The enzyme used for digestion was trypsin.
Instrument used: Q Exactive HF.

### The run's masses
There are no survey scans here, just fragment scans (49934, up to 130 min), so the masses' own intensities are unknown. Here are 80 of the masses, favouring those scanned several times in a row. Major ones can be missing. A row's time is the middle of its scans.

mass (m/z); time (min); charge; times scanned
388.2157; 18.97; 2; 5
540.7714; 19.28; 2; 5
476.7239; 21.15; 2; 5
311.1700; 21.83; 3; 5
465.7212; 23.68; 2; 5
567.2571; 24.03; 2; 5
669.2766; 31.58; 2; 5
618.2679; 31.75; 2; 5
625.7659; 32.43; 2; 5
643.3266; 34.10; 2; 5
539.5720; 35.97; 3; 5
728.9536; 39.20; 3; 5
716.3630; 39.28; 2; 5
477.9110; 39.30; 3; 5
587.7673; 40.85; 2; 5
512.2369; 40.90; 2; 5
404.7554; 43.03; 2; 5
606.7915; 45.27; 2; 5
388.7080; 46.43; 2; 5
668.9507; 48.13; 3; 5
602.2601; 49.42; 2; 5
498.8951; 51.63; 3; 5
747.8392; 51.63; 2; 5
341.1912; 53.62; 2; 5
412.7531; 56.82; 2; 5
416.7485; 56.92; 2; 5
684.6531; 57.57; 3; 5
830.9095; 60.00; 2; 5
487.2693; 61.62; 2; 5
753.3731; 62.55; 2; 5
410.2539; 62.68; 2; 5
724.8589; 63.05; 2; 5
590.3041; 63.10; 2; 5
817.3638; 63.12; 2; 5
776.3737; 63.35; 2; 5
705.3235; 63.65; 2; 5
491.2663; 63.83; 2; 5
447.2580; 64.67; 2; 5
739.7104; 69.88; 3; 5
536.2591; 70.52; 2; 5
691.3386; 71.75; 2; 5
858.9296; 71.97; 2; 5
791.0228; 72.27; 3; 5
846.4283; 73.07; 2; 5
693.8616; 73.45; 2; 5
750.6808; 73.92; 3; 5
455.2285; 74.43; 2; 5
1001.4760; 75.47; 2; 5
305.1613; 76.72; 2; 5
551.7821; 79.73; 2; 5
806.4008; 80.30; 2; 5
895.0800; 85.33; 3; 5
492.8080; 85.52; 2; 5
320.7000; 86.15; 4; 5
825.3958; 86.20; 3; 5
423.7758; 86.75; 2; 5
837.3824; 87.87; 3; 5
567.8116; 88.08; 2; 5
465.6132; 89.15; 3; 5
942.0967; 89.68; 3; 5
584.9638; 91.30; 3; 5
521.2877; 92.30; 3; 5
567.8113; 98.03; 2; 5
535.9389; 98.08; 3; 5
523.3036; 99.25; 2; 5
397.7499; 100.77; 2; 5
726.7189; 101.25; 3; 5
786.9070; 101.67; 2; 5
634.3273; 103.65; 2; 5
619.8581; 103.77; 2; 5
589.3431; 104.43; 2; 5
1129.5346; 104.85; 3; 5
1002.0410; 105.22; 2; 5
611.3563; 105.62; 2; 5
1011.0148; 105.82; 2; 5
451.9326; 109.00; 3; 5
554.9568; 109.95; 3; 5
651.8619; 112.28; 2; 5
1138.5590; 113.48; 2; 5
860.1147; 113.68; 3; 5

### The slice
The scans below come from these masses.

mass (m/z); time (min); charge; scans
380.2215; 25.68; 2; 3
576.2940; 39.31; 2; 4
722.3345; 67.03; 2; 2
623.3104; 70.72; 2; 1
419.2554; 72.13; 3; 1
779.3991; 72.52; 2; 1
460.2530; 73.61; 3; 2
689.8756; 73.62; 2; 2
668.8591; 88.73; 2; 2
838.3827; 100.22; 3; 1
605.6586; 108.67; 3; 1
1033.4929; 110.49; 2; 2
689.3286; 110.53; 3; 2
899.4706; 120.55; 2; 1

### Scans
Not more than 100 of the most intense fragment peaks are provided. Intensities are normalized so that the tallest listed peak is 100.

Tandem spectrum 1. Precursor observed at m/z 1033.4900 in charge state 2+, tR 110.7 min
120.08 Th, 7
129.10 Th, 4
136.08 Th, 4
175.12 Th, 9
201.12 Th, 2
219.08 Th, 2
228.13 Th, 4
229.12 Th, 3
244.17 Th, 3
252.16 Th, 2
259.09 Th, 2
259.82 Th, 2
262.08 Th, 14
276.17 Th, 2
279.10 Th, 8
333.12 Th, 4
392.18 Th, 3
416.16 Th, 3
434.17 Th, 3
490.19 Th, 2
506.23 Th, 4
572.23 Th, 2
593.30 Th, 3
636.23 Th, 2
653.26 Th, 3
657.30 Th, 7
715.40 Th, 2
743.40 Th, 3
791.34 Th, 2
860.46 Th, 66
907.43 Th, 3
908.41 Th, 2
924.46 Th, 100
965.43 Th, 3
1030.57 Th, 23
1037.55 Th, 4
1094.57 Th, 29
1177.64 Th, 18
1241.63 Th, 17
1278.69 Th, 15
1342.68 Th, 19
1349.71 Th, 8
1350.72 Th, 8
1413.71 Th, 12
Peak annotations: y_1 +R (175.12) | y_2 +T (276.17) | y_5 +SFM(ox) (657.30) | y_8 +PGL (924.46) | y_9 +I (1037.55) | y_10 +G (1094.57) | y_11 +F (1241.63) | y_12 +T (1342.68) | y_13 +A (1413.71) | b_2 +YD (279.10) | b_3 +L (392.18) | b_4 +N (506.23) | b_5 +M(ox) (653.26) | y_5-CH4SO (593.30) | y_8-CH4SO (860.46) | y_8-NH3 (907.43) | y_10-CH4SO (1030.57) | y_11-CH4SO (1177.64) | y_12-CH4SO (1278.69) | y_13-CH4SO (1349.71) | b_5-NH3 (636.23) | b_8-CH4SO (908.41) | b_9-CH4SO (965.43) | int(LS) (201.12) | int(M(ox)A) (219.08) | int(LN) (228.13) | int(DL) (229.12) | int(NM(ox)) (262.08) | int(NM(ox)A) (333.12) | int(NM(ox)AT) (434.17) | int(DLNM(ox)) (490.19) | Imm-F (120.08) | Imm-Y (136.08) | y_13-CH4SO isotope (1350.72)
First choice: YDLNM(ox)ATFGIPGLSFM(ox)TR (99%)

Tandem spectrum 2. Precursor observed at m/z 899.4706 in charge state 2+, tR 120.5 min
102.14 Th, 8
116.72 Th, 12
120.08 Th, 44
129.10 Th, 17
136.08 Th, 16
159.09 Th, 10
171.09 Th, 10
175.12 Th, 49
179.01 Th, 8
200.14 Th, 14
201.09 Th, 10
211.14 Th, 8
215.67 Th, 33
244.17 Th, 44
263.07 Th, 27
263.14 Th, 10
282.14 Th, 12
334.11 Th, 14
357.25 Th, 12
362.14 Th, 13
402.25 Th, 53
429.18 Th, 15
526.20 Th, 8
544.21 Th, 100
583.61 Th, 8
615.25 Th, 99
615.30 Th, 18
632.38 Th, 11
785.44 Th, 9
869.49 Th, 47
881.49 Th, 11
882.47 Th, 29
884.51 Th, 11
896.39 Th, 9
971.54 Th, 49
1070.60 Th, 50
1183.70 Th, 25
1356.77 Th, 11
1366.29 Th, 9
Peak annotations: y_2 +PK (244.17) | y_3 +L (357.25) | y_7 (785.44) | y_8 +V (884.51) | y_9 +S (971.54) | y_10 +V (1070.60) | y_11 +L (1183.70) | b_3 +(pyro)-QAV (282.14) | b_4 +M(ox) (429.18) | b_5 +D (544.21) | b_6 +A (615.25) | y_1-H2O (129.10) | b_5-H2O (526.20) | int(AE) (201.09) | int(LP) (211.14) | int(M(ox)D) (263.07) | int(M(ox)DA) (334.11) | int(VM(ox)D) (362.14)
First choice: (pyro)-QAVM(ox)DALVSVAELDLPK (99%)

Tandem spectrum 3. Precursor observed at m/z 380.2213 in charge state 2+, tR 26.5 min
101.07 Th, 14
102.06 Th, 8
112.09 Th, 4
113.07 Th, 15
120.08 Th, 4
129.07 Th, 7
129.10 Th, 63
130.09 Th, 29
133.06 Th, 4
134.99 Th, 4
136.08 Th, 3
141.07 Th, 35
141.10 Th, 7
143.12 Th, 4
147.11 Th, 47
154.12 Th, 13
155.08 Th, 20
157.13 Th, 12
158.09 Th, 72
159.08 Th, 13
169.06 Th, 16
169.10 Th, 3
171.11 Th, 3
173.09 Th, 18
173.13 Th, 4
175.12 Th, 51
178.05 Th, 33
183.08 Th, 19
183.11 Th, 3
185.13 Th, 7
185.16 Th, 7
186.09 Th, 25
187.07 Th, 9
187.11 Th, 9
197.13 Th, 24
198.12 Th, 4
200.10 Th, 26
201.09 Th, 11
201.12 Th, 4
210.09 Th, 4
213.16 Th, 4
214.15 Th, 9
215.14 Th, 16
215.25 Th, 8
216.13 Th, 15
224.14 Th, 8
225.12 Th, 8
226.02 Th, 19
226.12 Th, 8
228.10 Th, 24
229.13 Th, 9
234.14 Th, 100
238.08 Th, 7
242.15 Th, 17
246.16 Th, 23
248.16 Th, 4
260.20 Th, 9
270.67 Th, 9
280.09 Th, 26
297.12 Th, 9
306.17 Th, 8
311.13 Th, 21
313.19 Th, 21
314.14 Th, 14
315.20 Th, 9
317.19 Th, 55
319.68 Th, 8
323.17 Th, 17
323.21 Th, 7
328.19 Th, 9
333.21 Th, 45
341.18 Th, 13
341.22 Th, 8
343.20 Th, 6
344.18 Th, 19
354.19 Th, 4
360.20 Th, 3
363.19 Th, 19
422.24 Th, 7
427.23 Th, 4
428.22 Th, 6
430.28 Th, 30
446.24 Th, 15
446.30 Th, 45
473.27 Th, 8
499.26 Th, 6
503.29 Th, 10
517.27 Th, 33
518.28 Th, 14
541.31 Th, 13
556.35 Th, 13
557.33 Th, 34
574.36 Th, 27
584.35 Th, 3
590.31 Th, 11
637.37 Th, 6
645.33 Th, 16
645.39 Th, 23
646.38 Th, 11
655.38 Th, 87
Peak annotations: y_1 +K (147.11) | y_2 +S (234.14) | y_3 +V (333.21) | y_4 +L (446.30) | y_5 +Q (574.36) | y_6 +A (645.39) | b_2 +NA (186.09) | b_3 +Q (314.14) | b_4 +L (427.23) | y_1-H2O (129.10) | y_1-NH3 (130.09) | y_2-H2O (216.13) | y_3-H2O (315.20) | y_4-NH3 2+ (215.14) | y_5-H2O (556.35) | y_5-NH3 (557.33) | b_2-NH3 (169.06) | b_3-NH3 (297.12) | a_2 (158.09) | int(AQL) (313.19) | int(QLV) (341.22) | Imm-Q (101.07)
First choice: NAQLVSK (99%)

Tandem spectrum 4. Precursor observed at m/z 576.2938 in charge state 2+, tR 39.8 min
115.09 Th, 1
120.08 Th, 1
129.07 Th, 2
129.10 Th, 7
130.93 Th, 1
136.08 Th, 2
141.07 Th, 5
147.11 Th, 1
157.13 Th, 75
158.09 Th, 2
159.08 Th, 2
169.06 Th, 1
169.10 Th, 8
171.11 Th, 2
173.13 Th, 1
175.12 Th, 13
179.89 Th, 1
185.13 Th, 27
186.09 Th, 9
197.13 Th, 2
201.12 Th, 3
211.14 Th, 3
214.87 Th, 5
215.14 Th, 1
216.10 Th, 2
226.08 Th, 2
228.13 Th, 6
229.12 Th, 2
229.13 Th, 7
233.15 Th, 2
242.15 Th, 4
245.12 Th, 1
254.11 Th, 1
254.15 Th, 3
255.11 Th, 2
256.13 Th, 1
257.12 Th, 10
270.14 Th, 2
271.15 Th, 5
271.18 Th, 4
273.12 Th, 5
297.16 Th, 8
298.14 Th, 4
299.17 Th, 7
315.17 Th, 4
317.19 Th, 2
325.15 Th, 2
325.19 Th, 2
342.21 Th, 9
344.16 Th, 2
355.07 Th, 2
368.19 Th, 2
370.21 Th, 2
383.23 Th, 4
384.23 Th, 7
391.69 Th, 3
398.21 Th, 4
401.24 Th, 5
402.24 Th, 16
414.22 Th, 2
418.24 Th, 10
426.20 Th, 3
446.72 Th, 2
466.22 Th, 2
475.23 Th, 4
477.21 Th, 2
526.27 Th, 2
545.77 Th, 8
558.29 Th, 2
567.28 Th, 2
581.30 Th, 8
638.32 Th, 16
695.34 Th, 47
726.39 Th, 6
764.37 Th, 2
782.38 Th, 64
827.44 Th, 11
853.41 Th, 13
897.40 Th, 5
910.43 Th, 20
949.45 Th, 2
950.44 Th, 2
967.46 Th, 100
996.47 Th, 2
Peak annotations: y_1 +R (175.12) | y_3 +AA (317.19) | y_4 +T (418.24) | y_5 +Y (581.30) | y_6 +G (638.32) | y_7 +G (695.34) | y_8 +S (782.38) | y_8 2+ (391.69) | y_9 +A (853.41) | y_10 +G (910.43) | y_11 +G (967.46) | b_2 +AL (185.13) | b_3 +G (242.15) | b_4 +G (299.17) | b_5 +A (370.21) | y_1-NH3 (158.09) | y_2-NH3 (229.13) | y_8-H2O (764.37) | y_10-H2O 2+ (446.72) | y_11-H2O (949.45) | y_11-H2O 2+ (475.23) | a_2 (157.13) | a_4 (271.18) | a_5 (342.21) | prec-H2O 2+ (567.28) | int(GA) (129.07) | int(AS-H2O) (141.07) | int(AS) (159.08) | int(LG) (171.11) | int(GGA) (186.09) | int(GAS) (216.10) | int(LGG) (228.13) | int(GGAS) (273.12) | Imm-Y (136.08)
First choice: ALGGASGGYTAAR (99%)

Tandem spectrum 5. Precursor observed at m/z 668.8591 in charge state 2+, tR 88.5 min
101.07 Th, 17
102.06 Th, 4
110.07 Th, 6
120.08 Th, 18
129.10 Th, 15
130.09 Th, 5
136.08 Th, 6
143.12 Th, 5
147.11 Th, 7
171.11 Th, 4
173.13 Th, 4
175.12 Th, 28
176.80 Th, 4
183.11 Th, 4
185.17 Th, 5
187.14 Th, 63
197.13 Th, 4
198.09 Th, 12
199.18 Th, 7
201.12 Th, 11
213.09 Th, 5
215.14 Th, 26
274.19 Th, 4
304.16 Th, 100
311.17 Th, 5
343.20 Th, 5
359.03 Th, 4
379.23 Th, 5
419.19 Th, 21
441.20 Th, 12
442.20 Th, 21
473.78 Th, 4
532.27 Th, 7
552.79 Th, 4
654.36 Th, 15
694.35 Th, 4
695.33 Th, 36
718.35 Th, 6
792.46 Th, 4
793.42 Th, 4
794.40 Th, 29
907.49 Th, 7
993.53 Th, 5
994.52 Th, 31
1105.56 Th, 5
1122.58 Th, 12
Peak annotations: y_1 +R (175.12) | y_2 +E (304.16) | y_3 +N(deam) (419.19) | y_4 +I (532.27) | y_5 +Y (695.33) | y_6 +V (794.40) | y_7 +L (907.49) | y_8 +S (994.52) | y_9 +Q (1122.58) | b_2 +TL (215.14) | b_3 +Q (343.20) | y_9-H2O 2+ (552.79) | b_2-H2O (197.13) | a_2 (187.14) | int(SL-CO) (173.13) | int(SL-H2O) (183.11) | int(SL) (201.12) | Imm-Q (101.07) | Imm-E (102.06) | Imm-Y (136.08)
First choice: TLQSLVYIN(deam)ER (99%)

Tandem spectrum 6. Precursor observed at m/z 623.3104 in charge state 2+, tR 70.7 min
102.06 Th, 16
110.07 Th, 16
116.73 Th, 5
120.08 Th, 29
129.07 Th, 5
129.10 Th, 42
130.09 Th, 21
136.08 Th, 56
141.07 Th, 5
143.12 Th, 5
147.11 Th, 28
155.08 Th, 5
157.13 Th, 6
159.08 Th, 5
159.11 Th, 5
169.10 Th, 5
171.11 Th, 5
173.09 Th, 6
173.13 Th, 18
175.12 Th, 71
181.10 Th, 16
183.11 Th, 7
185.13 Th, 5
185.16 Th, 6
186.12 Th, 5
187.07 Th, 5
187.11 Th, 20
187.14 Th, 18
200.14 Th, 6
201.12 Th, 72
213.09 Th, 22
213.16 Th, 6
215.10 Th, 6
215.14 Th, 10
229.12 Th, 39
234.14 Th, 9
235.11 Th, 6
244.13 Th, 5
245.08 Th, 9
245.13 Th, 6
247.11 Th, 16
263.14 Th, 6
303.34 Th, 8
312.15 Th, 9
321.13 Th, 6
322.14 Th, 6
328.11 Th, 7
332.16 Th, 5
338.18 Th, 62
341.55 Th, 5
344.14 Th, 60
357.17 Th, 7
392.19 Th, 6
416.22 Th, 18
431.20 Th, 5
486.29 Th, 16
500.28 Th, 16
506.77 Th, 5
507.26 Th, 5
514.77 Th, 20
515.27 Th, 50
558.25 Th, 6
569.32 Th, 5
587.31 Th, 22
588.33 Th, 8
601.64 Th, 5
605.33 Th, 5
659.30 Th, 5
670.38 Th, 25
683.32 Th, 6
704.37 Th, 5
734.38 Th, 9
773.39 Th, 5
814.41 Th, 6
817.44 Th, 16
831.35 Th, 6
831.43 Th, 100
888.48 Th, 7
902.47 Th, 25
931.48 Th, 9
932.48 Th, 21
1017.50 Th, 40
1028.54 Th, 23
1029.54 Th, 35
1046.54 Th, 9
Peak annotations: y_1 +R (175.12) | y_4 +PID (500.28) | y_5 +S (587.31) | y_6 +F (734.38) | y_7 +P (831.43) | y_7 2+ (416.22) | y_8 +A (902.47) | y_9 +D (1017.50) | b_2 +VE (229.12) | b_3 +D (344.14) | b_6 +APF (659.30) | y_7-NH3 (814.41) | a_2 (201.12) | int(PFS) (332.16) | Imm-E (102.06) | Imm-F (120.08)
First choice: VEDAPFSPIDR (99%)
Likely co-fragmented peptide: VTSAAFPSPIEK (2+, m/z 623.84): y_1 (147.11) | y_4 (486.29) | y_6 (670.38) | y_7 (817.44) | y_8 (888.48)

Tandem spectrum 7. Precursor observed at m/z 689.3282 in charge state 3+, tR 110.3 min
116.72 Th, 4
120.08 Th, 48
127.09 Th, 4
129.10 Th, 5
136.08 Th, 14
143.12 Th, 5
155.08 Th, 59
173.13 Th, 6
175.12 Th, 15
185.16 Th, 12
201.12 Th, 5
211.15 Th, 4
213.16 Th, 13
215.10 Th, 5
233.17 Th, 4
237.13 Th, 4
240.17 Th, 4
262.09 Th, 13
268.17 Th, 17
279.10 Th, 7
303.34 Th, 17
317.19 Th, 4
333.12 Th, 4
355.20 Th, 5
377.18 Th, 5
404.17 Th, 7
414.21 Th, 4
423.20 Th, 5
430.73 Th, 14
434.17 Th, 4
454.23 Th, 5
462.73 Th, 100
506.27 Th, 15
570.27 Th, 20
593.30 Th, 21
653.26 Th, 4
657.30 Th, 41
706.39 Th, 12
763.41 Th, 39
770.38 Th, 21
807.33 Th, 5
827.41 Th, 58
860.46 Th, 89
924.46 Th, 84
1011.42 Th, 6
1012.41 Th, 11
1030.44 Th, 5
Same neutral mass as scan 1, in a different charge state and at about the same time. Recurring here: scan 1's b_2, b_5, y_1, y_5 and y_8.
Peak annotations: y_1 +R (175.12) | y_3 +M(ox)T (423.20) | y_4 +F (570.27) | y_5 +S (657.30) | y_6 +L (770.38) | y_7 +G (827.41) | y_7 2+ (414.21) | y_8 +P (924.46) | y_8 2+ (462.73) | b_2 +YD (279.10) | b_5 +LNM(ox) (653.26) | y_4-CH4SO (506.27) | y_5-CH4SO (593.30) | y_6-CH4SO (706.39) | y_6-NH3 2+ (377.18) | y_7-CH4SO (763.41) | y_8-CH4SO (860.46) | y_8-CH4SO 2+ (430.73) | b_7-H2O (807.33) | b_9-H2O (1011.42) | b_9-NH3 (1012.41) | int(PG-CO) (127.09) | int(PG) (155.08) | int(LS-CO) (173.13) | int(LS) (201.12) | int(IP) (211.15) | int(NM(ox)) (262.09) | int(GIP) (268.17) | int(NM(ox)A) (333.12) | int(PGLS) (355.20) | int(NM(ox)AT) (434.17) | Imm-F (120.08) | Imm-Y (136.08)
First choice: YDLNM(ox)ATFGIPGLSFM(ox)TR (99%)

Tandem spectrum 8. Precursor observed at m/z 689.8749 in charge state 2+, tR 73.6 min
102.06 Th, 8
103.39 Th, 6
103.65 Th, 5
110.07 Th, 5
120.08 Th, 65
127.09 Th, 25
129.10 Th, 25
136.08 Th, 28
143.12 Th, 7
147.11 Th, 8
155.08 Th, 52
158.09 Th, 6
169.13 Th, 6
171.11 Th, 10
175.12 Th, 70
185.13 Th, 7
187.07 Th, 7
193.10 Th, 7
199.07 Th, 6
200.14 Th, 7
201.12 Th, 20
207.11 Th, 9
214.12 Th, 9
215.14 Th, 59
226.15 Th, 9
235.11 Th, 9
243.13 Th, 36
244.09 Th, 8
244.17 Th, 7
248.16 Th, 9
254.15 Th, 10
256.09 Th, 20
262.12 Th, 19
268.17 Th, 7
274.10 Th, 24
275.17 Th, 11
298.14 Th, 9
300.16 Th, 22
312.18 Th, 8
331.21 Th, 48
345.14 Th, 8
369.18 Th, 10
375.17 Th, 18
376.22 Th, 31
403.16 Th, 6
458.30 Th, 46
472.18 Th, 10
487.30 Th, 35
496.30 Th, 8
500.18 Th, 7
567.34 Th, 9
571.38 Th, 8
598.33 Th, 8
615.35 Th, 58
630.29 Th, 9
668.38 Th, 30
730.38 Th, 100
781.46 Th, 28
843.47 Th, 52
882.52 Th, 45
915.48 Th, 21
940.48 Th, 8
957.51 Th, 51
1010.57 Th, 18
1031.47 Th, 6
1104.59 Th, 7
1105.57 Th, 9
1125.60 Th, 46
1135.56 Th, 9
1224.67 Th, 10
Peak annotations: y_1 +R (175.12) | y_2 +H (312.18) | y_4 +AI (496.30) | y_5 +A (567.34) | y_6 +T (668.38) | y_7 +L (781.46) | y_8 +T (882.52) | y_9 +Q (1010.57) | y_10 +D (1125.60) | y_11 +V (1224.67) | b_2 +GP (155.08) | b_3 +V (254.15) | b_4 +D (369.18) | y_1-NH3 (158.09) | a_2 (127.09) | a_3 (226.15) | int(DQT) (345.14) | Imm-H (110.07)
First choice: GPVDQTLTAAIHR (99%)

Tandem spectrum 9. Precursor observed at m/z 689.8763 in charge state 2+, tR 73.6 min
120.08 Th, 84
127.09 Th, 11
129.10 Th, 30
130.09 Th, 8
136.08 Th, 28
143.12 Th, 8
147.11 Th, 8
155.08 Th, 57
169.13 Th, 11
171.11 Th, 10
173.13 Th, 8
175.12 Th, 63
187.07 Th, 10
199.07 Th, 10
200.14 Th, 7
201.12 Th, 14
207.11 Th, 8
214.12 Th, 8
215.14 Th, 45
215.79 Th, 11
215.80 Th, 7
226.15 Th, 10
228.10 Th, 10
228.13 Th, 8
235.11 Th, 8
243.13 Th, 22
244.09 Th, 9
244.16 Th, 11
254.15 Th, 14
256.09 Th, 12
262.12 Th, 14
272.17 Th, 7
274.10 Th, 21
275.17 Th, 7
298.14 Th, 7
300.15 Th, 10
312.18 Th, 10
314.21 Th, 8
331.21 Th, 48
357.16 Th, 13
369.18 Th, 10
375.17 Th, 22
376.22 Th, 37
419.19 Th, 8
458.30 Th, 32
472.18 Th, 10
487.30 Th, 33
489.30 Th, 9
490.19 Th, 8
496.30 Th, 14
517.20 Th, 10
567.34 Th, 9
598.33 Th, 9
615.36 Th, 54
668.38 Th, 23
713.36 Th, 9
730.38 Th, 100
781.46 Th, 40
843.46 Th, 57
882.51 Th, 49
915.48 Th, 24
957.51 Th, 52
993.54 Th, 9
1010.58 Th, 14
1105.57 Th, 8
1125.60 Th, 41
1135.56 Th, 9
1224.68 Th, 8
Same precursor as scan 8 and at about the same time. Shared peaks include that scan's y_4, y_5, y_6, y_7, y_8, y_9, y_10 and y_11.
Peak annotations: y_1 +R (175.12) | y_2 +H (312.18) | y_4 +AI (496.30) | y_5 +A (567.34) | y_6 +T (668.38) | y_7 +L (781.46) | y_8 +T (882.51) | y_9 +Q (1010.58) | y_10 +D (1125.60) | y_11 +V (1224.68) | b_2 +GP (155.08) | b_3 +V (254.15) | b_4 +D (369.18) | y_9-NH3 (993.54) | a_2 (127.09) | a_3 (226.15)
First choice: GPVDQTLTAAIHR (99%)

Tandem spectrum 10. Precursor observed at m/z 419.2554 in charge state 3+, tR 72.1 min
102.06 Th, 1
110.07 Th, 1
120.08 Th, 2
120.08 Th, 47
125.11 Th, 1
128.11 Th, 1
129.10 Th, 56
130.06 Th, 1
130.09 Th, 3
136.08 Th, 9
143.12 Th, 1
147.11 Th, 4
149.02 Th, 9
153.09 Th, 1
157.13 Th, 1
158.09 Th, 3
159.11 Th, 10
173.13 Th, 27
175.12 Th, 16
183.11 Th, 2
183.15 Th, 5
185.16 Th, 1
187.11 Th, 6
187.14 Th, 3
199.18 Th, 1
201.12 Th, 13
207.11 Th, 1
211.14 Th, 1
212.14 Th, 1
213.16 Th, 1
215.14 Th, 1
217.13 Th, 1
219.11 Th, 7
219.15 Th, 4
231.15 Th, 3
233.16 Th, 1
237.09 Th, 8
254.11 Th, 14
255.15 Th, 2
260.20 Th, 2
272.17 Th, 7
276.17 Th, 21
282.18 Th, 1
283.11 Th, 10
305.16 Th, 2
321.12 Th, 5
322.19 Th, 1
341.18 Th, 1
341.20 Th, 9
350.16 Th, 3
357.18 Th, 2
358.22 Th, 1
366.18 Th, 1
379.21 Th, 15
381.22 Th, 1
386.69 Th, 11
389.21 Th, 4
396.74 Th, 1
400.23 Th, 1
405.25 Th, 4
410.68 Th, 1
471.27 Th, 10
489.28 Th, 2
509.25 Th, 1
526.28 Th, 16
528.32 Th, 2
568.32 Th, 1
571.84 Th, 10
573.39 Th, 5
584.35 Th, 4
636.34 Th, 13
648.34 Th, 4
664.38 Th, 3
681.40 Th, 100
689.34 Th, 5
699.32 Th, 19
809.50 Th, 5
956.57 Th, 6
Peak annotations: y_1 +R (175.12) | y_2 +P (272.17) | y_3 +Q (400.23) | y_4 +A (471.27) | y_5 +I (584.35) | y_6 +P (681.40) | y_6 2+ (341.20) | y_7 +K (809.50) | y_7 2+ (405.25) | y_8 +F (956.57) | y_9 2+ +V (528.32) | y_10 2+ +S (571.84) | b_2 +LS (201.12) | y_1-NH3 (158.09) | y_2-NH3 (255.15) | y_6-NH3 (664.38) | y_7-NH3 2+ (396.74) | b_2-H2O (183.11) | b_3-H2O (282.18) | a_2 (173.13) | int(SV-CO) (159.11) | int(PI-CO) (183.15) | int(SV) (187.11) | int(PI) (211.14) | int(FK) (276.17) | Imm-F (120.08)
First choice: LSVFKPIAQPR (99%)

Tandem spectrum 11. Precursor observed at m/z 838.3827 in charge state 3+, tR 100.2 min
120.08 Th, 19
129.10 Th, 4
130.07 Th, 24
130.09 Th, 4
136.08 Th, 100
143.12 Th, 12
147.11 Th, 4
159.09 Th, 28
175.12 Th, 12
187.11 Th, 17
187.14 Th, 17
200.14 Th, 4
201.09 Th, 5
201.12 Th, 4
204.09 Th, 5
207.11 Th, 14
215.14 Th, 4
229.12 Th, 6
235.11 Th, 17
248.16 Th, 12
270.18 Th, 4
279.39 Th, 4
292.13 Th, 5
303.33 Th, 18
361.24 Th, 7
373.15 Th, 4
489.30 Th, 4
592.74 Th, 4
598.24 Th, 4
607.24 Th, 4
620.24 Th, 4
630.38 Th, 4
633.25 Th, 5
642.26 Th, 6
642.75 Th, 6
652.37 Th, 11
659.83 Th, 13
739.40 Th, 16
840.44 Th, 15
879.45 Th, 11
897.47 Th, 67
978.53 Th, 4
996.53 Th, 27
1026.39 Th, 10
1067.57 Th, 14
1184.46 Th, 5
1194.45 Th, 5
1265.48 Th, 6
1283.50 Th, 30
Peak annotations: y_1 +K (147.11) | y_2 +T (248.16) | y_3 +L (361.24) | y_4 +Q (489.30) | y_5 +Y (652.37) | y_6 +S (739.40) | y_7 +T (840.44) | y_8 +G (897.47) | y_9 +V (996.53) | y_10 +A (1067.57) | b_8 (1026.39) | b_10 +WA (1283.50) | b_10 2+ (642.26) | y_1-H2O (129.10) | y_1-NH3 (130.09) | y_8-H2O (879.45) | y_9-H2O (978.53) | b_9-H2O (1194.45) | b_10-H2O (1265.48) | b_10-H2O 2+ (633.25) | int(LT-CO) (187.14) | int(AY-CO) (207.11) | int(LT) (215.14) | int(AY) (235.11) | int(YQ) (292.13) | Imm-Y (136.08) | Imm-W (159.09) | b_10 2+ isotope (642.75)
First choice: EDQNWHDTWAYAVGTSYQLTK (99%)

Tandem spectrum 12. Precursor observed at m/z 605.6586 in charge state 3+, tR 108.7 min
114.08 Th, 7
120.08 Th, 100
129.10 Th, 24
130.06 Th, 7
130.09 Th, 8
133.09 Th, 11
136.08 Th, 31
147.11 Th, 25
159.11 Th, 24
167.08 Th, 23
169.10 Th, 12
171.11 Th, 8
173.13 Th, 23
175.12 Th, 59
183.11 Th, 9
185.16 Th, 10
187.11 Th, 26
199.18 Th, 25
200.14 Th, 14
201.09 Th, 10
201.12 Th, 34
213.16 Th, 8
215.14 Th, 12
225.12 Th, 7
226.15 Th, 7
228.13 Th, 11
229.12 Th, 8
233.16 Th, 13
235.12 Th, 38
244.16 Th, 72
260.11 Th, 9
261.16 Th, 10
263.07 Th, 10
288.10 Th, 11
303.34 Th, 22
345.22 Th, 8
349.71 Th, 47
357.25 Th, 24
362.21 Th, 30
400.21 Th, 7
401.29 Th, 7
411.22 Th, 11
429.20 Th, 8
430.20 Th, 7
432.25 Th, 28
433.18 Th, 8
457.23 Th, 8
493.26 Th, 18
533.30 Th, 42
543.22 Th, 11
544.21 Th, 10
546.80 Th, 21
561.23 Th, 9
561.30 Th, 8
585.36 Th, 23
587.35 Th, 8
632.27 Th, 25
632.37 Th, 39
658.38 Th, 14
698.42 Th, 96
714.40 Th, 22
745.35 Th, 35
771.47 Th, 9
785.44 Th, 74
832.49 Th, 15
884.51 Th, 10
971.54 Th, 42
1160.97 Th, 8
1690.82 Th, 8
Compared with scan 2, this peptide measures about 17.03 Da heavier. The peaks in common include that scan's y_2, y_3, y_7, y_8 and y_9. Moved by the same mass: scan 2's b_5 to 561.23, b_6 to 632.27.
Peak annotations: y_1 +K (147.11) | y_2 +P (244.16) | y_3 +L (357.25) | y_5 +LD (585.36) | y_6 +E (714.40) | y_7 +A (785.44) | y_8 +V (884.51) | y_9 +S (971.54) | b_5 (561.23) | b_6 +A (632.27) | b_7 +L (745.35) | y_1-H2O (129.10) | y_1-NH3 (130.09) | y_2-H2O (226.15) | b_5-H2O (543.22) | b_5-NH3 (544.21) | int(AVM(ox)D) (433.18)
First choice: QAVM(ox)DALVSVAELDLPK (99%)

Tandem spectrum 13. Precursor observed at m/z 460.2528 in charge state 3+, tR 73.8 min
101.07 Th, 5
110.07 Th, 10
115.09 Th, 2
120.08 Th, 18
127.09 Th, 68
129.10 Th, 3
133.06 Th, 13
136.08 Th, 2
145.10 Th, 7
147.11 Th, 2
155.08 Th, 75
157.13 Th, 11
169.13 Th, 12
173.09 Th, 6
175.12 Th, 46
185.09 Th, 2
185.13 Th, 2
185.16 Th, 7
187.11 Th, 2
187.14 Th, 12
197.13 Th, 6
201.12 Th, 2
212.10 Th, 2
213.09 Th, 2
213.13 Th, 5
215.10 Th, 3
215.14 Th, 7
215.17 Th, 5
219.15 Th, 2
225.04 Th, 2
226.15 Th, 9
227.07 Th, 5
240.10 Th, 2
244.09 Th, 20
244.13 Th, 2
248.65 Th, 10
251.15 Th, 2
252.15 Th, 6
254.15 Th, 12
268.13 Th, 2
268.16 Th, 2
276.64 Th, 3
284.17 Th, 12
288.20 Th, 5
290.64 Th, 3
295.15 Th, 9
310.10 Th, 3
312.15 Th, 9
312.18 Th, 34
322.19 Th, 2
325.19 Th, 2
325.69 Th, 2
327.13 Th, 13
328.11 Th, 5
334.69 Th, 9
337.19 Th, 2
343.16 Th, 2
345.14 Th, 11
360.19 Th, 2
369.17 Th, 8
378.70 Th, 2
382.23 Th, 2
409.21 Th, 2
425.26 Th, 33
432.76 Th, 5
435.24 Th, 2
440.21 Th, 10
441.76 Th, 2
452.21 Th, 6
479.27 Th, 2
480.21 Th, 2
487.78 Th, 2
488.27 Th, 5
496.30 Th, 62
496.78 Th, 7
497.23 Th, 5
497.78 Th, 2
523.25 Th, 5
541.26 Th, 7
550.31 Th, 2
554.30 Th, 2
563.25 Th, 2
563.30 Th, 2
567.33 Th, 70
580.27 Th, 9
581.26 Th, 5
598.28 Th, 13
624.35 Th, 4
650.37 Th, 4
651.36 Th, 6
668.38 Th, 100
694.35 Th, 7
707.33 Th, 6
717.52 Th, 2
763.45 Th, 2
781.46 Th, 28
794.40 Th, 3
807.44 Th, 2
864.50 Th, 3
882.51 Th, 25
The same neutral mass as scan 8, in a different charge state and at about the same time. Recurring here: that scan's b_4, y_1, y_2, y_4, y_5, y_6, y_7 and y_8.
Peak annotations: y_1 +R (175.12) | y_2 +H (312.18) | y_3 +I (425.26) | y_3 2+ (213.13) | y_4 +A (496.30) | y_4 2+ (248.65) | y_5 +A (567.33) | y_5 2+ (284.17) | y_6 +T (668.38) | y_6 2+ (334.69) | y_7 +L (781.46) | y_8 +T (882.51) | y_8 2+ (441.76) | y_10 2+ +DQ (563.30) | b_2 +GP (155.08) | b_3 +V (254.15) | b_4 +D (369.17) | b_5 +Q (497.23) | b_6 +T (598.28) | y_2-NH3 (295.15) | y_4-NH3 (479.27) | y_5-NH3 (550.31) | y_6-H2O (650.37) | y_6-NH3 (651.36) | y_6-H2O 2+ (325.69) | y_7-H2O (763.45) | y_7-H2O 2+ (382.23) | y_8-H2O (864.50) | y_8-H2O 2+ (432.76) | y_9-H2O 2+ (496.78) | y_10-H2O 2+ (554.30) | b_5-NH3 (480.21) | b_6-H2O (580.27) | b_8-H2O (794.40) | a_2 (127.09) | a_3 (226.15) | int(TA-CO) (145.10) | int(AI-CO) (157.13) | int(PV-CO) (169.13) | int(TA) (173.09) | int(AI) (185.13) | int(VD-CO) (187.11) | int(TL-CO) (187.14) | int(PV) (197.13) | int(VD) (215.10) | int(TL) (215.14) | int(DQ) (244.09) | int(TAA) (244.13) | int(IH) (251.15) | int(PVD) (312.15) | int(AIH) (322.19) | int(DQT-H2O) (327.13) | int(VDQ) (343.16) | int(DQT) (345.14) | int(PVDQ) (440.21) | int(PVDQT) (541.26) | Imm-Q (101.07) | Imm-H (110.07)
First choice: GPVDQTLTAAIHR (98%)

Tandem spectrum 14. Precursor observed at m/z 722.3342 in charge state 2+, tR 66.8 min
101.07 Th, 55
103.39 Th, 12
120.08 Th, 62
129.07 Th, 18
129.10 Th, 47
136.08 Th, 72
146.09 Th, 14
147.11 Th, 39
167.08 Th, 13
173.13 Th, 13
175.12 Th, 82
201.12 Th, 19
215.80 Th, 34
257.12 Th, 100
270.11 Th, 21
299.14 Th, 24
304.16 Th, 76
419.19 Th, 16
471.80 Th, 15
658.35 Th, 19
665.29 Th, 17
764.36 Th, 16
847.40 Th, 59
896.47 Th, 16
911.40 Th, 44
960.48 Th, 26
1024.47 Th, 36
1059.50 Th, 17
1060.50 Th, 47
Peak annotations: y_1 +R (175.12) | y_2 +E (304.16) | y_3 +D (419.19) | y_5 +VM(ox) (665.29) | y_6 +V (764.36) | y_7 +M(ox) (911.40) | y_8 +L (1024.47) | b_2 +AG (129.07) | b_3 +Q (257.12) | y_7-CH4SO (847.40) | y_8-CH4SO (960.48) | a_2 (101.07) | Imm-Y (136.08)
First choice: AGQYLM(ox)VVM(ox)DER (99%)

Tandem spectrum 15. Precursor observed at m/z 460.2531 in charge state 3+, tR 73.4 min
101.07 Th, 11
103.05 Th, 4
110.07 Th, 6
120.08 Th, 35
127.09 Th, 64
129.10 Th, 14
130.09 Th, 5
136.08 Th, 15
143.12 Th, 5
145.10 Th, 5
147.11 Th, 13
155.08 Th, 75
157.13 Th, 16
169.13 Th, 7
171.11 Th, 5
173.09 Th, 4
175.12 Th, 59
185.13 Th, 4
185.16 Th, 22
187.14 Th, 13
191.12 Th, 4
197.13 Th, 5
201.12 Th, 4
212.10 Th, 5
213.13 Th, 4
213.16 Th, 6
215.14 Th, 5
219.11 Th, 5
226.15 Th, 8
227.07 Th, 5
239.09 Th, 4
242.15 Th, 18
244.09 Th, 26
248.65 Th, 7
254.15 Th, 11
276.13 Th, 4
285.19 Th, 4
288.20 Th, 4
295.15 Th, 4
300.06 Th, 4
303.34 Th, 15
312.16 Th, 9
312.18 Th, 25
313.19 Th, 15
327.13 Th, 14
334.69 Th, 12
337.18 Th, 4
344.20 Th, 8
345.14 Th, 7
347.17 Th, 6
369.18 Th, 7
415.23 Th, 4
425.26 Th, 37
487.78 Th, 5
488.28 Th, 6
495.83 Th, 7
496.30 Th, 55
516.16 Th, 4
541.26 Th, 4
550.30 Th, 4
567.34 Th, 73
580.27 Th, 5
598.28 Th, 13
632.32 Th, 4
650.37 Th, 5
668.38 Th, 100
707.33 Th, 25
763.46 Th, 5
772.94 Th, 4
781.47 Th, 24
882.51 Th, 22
Same neutral mass as scan 9, at another charge and at about the same time. Shared peaks include scan 9's b_4, y_1, y_2, y_4, y_5, y_6, y_7 and y_8.
Peak annotations: y_1 +R (175.12) | y_2 +H (312.18) | y_3 +I (425.26) | y_3 2+ (213.13) | y_4 +A (496.30) | y_4 2+ (248.65) | y_5 +A (567.34) | y_6 +T (668.38) | y_6 2+ (334.69) | y_7 +L (781.47) | y_8 +T (882.51) | b_2 +GP (155.08) | b_3 +V (254.15) | b_4 +D (369.18) | b_6 +QT (598.28) | y_2-NH3 (295.15) | y_5-NH3 (550.30) | y_6-H2O (650.37) | y_7-H2O (763.46) | b_6-H2O (580.27) | a_2 (127.09) | a_3 (226.15) | int(TA-CO) (145.10) | int(AI-CO) (157.13) | int(PV-CO) (169.13) | int(TA) (173.09) | int(AI) (185.13) | int(TL-CO) (187.14) | int(PV) (197.13) | int(TL) (215.14) | int(DQ) (244.09) | int(PVD) (312.16) | int(DQT-H2O) (327.13) | int(DQT) (345.14) | int(PVDQT) (541.26) | Imm-Q (101.07) | Imm-H (110.07)
First choice: GPVDQTLTAAIHR (99%)

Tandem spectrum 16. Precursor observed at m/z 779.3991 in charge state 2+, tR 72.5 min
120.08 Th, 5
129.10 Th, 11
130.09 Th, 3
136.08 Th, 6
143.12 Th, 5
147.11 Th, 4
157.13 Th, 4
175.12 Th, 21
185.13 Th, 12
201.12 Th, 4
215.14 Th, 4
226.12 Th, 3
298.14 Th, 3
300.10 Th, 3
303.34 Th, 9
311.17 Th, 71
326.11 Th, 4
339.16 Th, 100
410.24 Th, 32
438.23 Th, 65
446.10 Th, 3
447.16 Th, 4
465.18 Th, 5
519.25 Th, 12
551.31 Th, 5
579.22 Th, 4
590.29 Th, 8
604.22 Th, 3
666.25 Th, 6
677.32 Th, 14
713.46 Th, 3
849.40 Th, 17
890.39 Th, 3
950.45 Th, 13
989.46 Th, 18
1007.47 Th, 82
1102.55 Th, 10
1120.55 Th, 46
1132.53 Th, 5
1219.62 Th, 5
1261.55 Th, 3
Peak annotations: y_1 +R (175.12) | y_5 (519.25) | y_6 +A (590.29) | y_7 +S (677.32) | y_9 +AT (849.40) | y_10 +T (950.45) | y_11 +G (1007.47) | y_12 +I (1120.55) | y_13 +V (1219.62) | b_4 (339.16) | b_5 +V (438.23) | b_6 +I (551.31) | y_11-H2O (989.46) | y_12-H2O (1102.55) | a_4 (311.17) | a_5 (410.24)
First choice: (pyro)-QGAVVIGTATSASGAER (99%)

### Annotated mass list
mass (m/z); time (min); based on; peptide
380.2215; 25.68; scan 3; NAQLVSK
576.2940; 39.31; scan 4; ALGGASGGYTAAR
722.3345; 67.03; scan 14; AGQYLM(ox)VVM(ox)DER
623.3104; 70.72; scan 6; VEDAPFSPIDR
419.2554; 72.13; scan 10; LSVFKPIAQPR
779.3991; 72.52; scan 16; (pyro)-QGAVVIGTATSASGAER
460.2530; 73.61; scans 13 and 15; GPVDQTLTAAIHR
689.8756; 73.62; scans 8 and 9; GPVDQTLTAAIHR
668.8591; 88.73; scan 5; TLQSLVYIN(deam)ER
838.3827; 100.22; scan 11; EDQNWHDTWAYAVGTSYQLTK
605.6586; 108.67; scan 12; QAVM(ox)DALVSVAELDLPK
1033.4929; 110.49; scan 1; YDLNM(ox)ATFGIPGLSFM(ox)TR
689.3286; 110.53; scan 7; YDLNM(ox)ATFGIPGLSFM(ox)TR
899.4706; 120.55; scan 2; (pyro)-QAVM(ox)DALVSVAELDLPK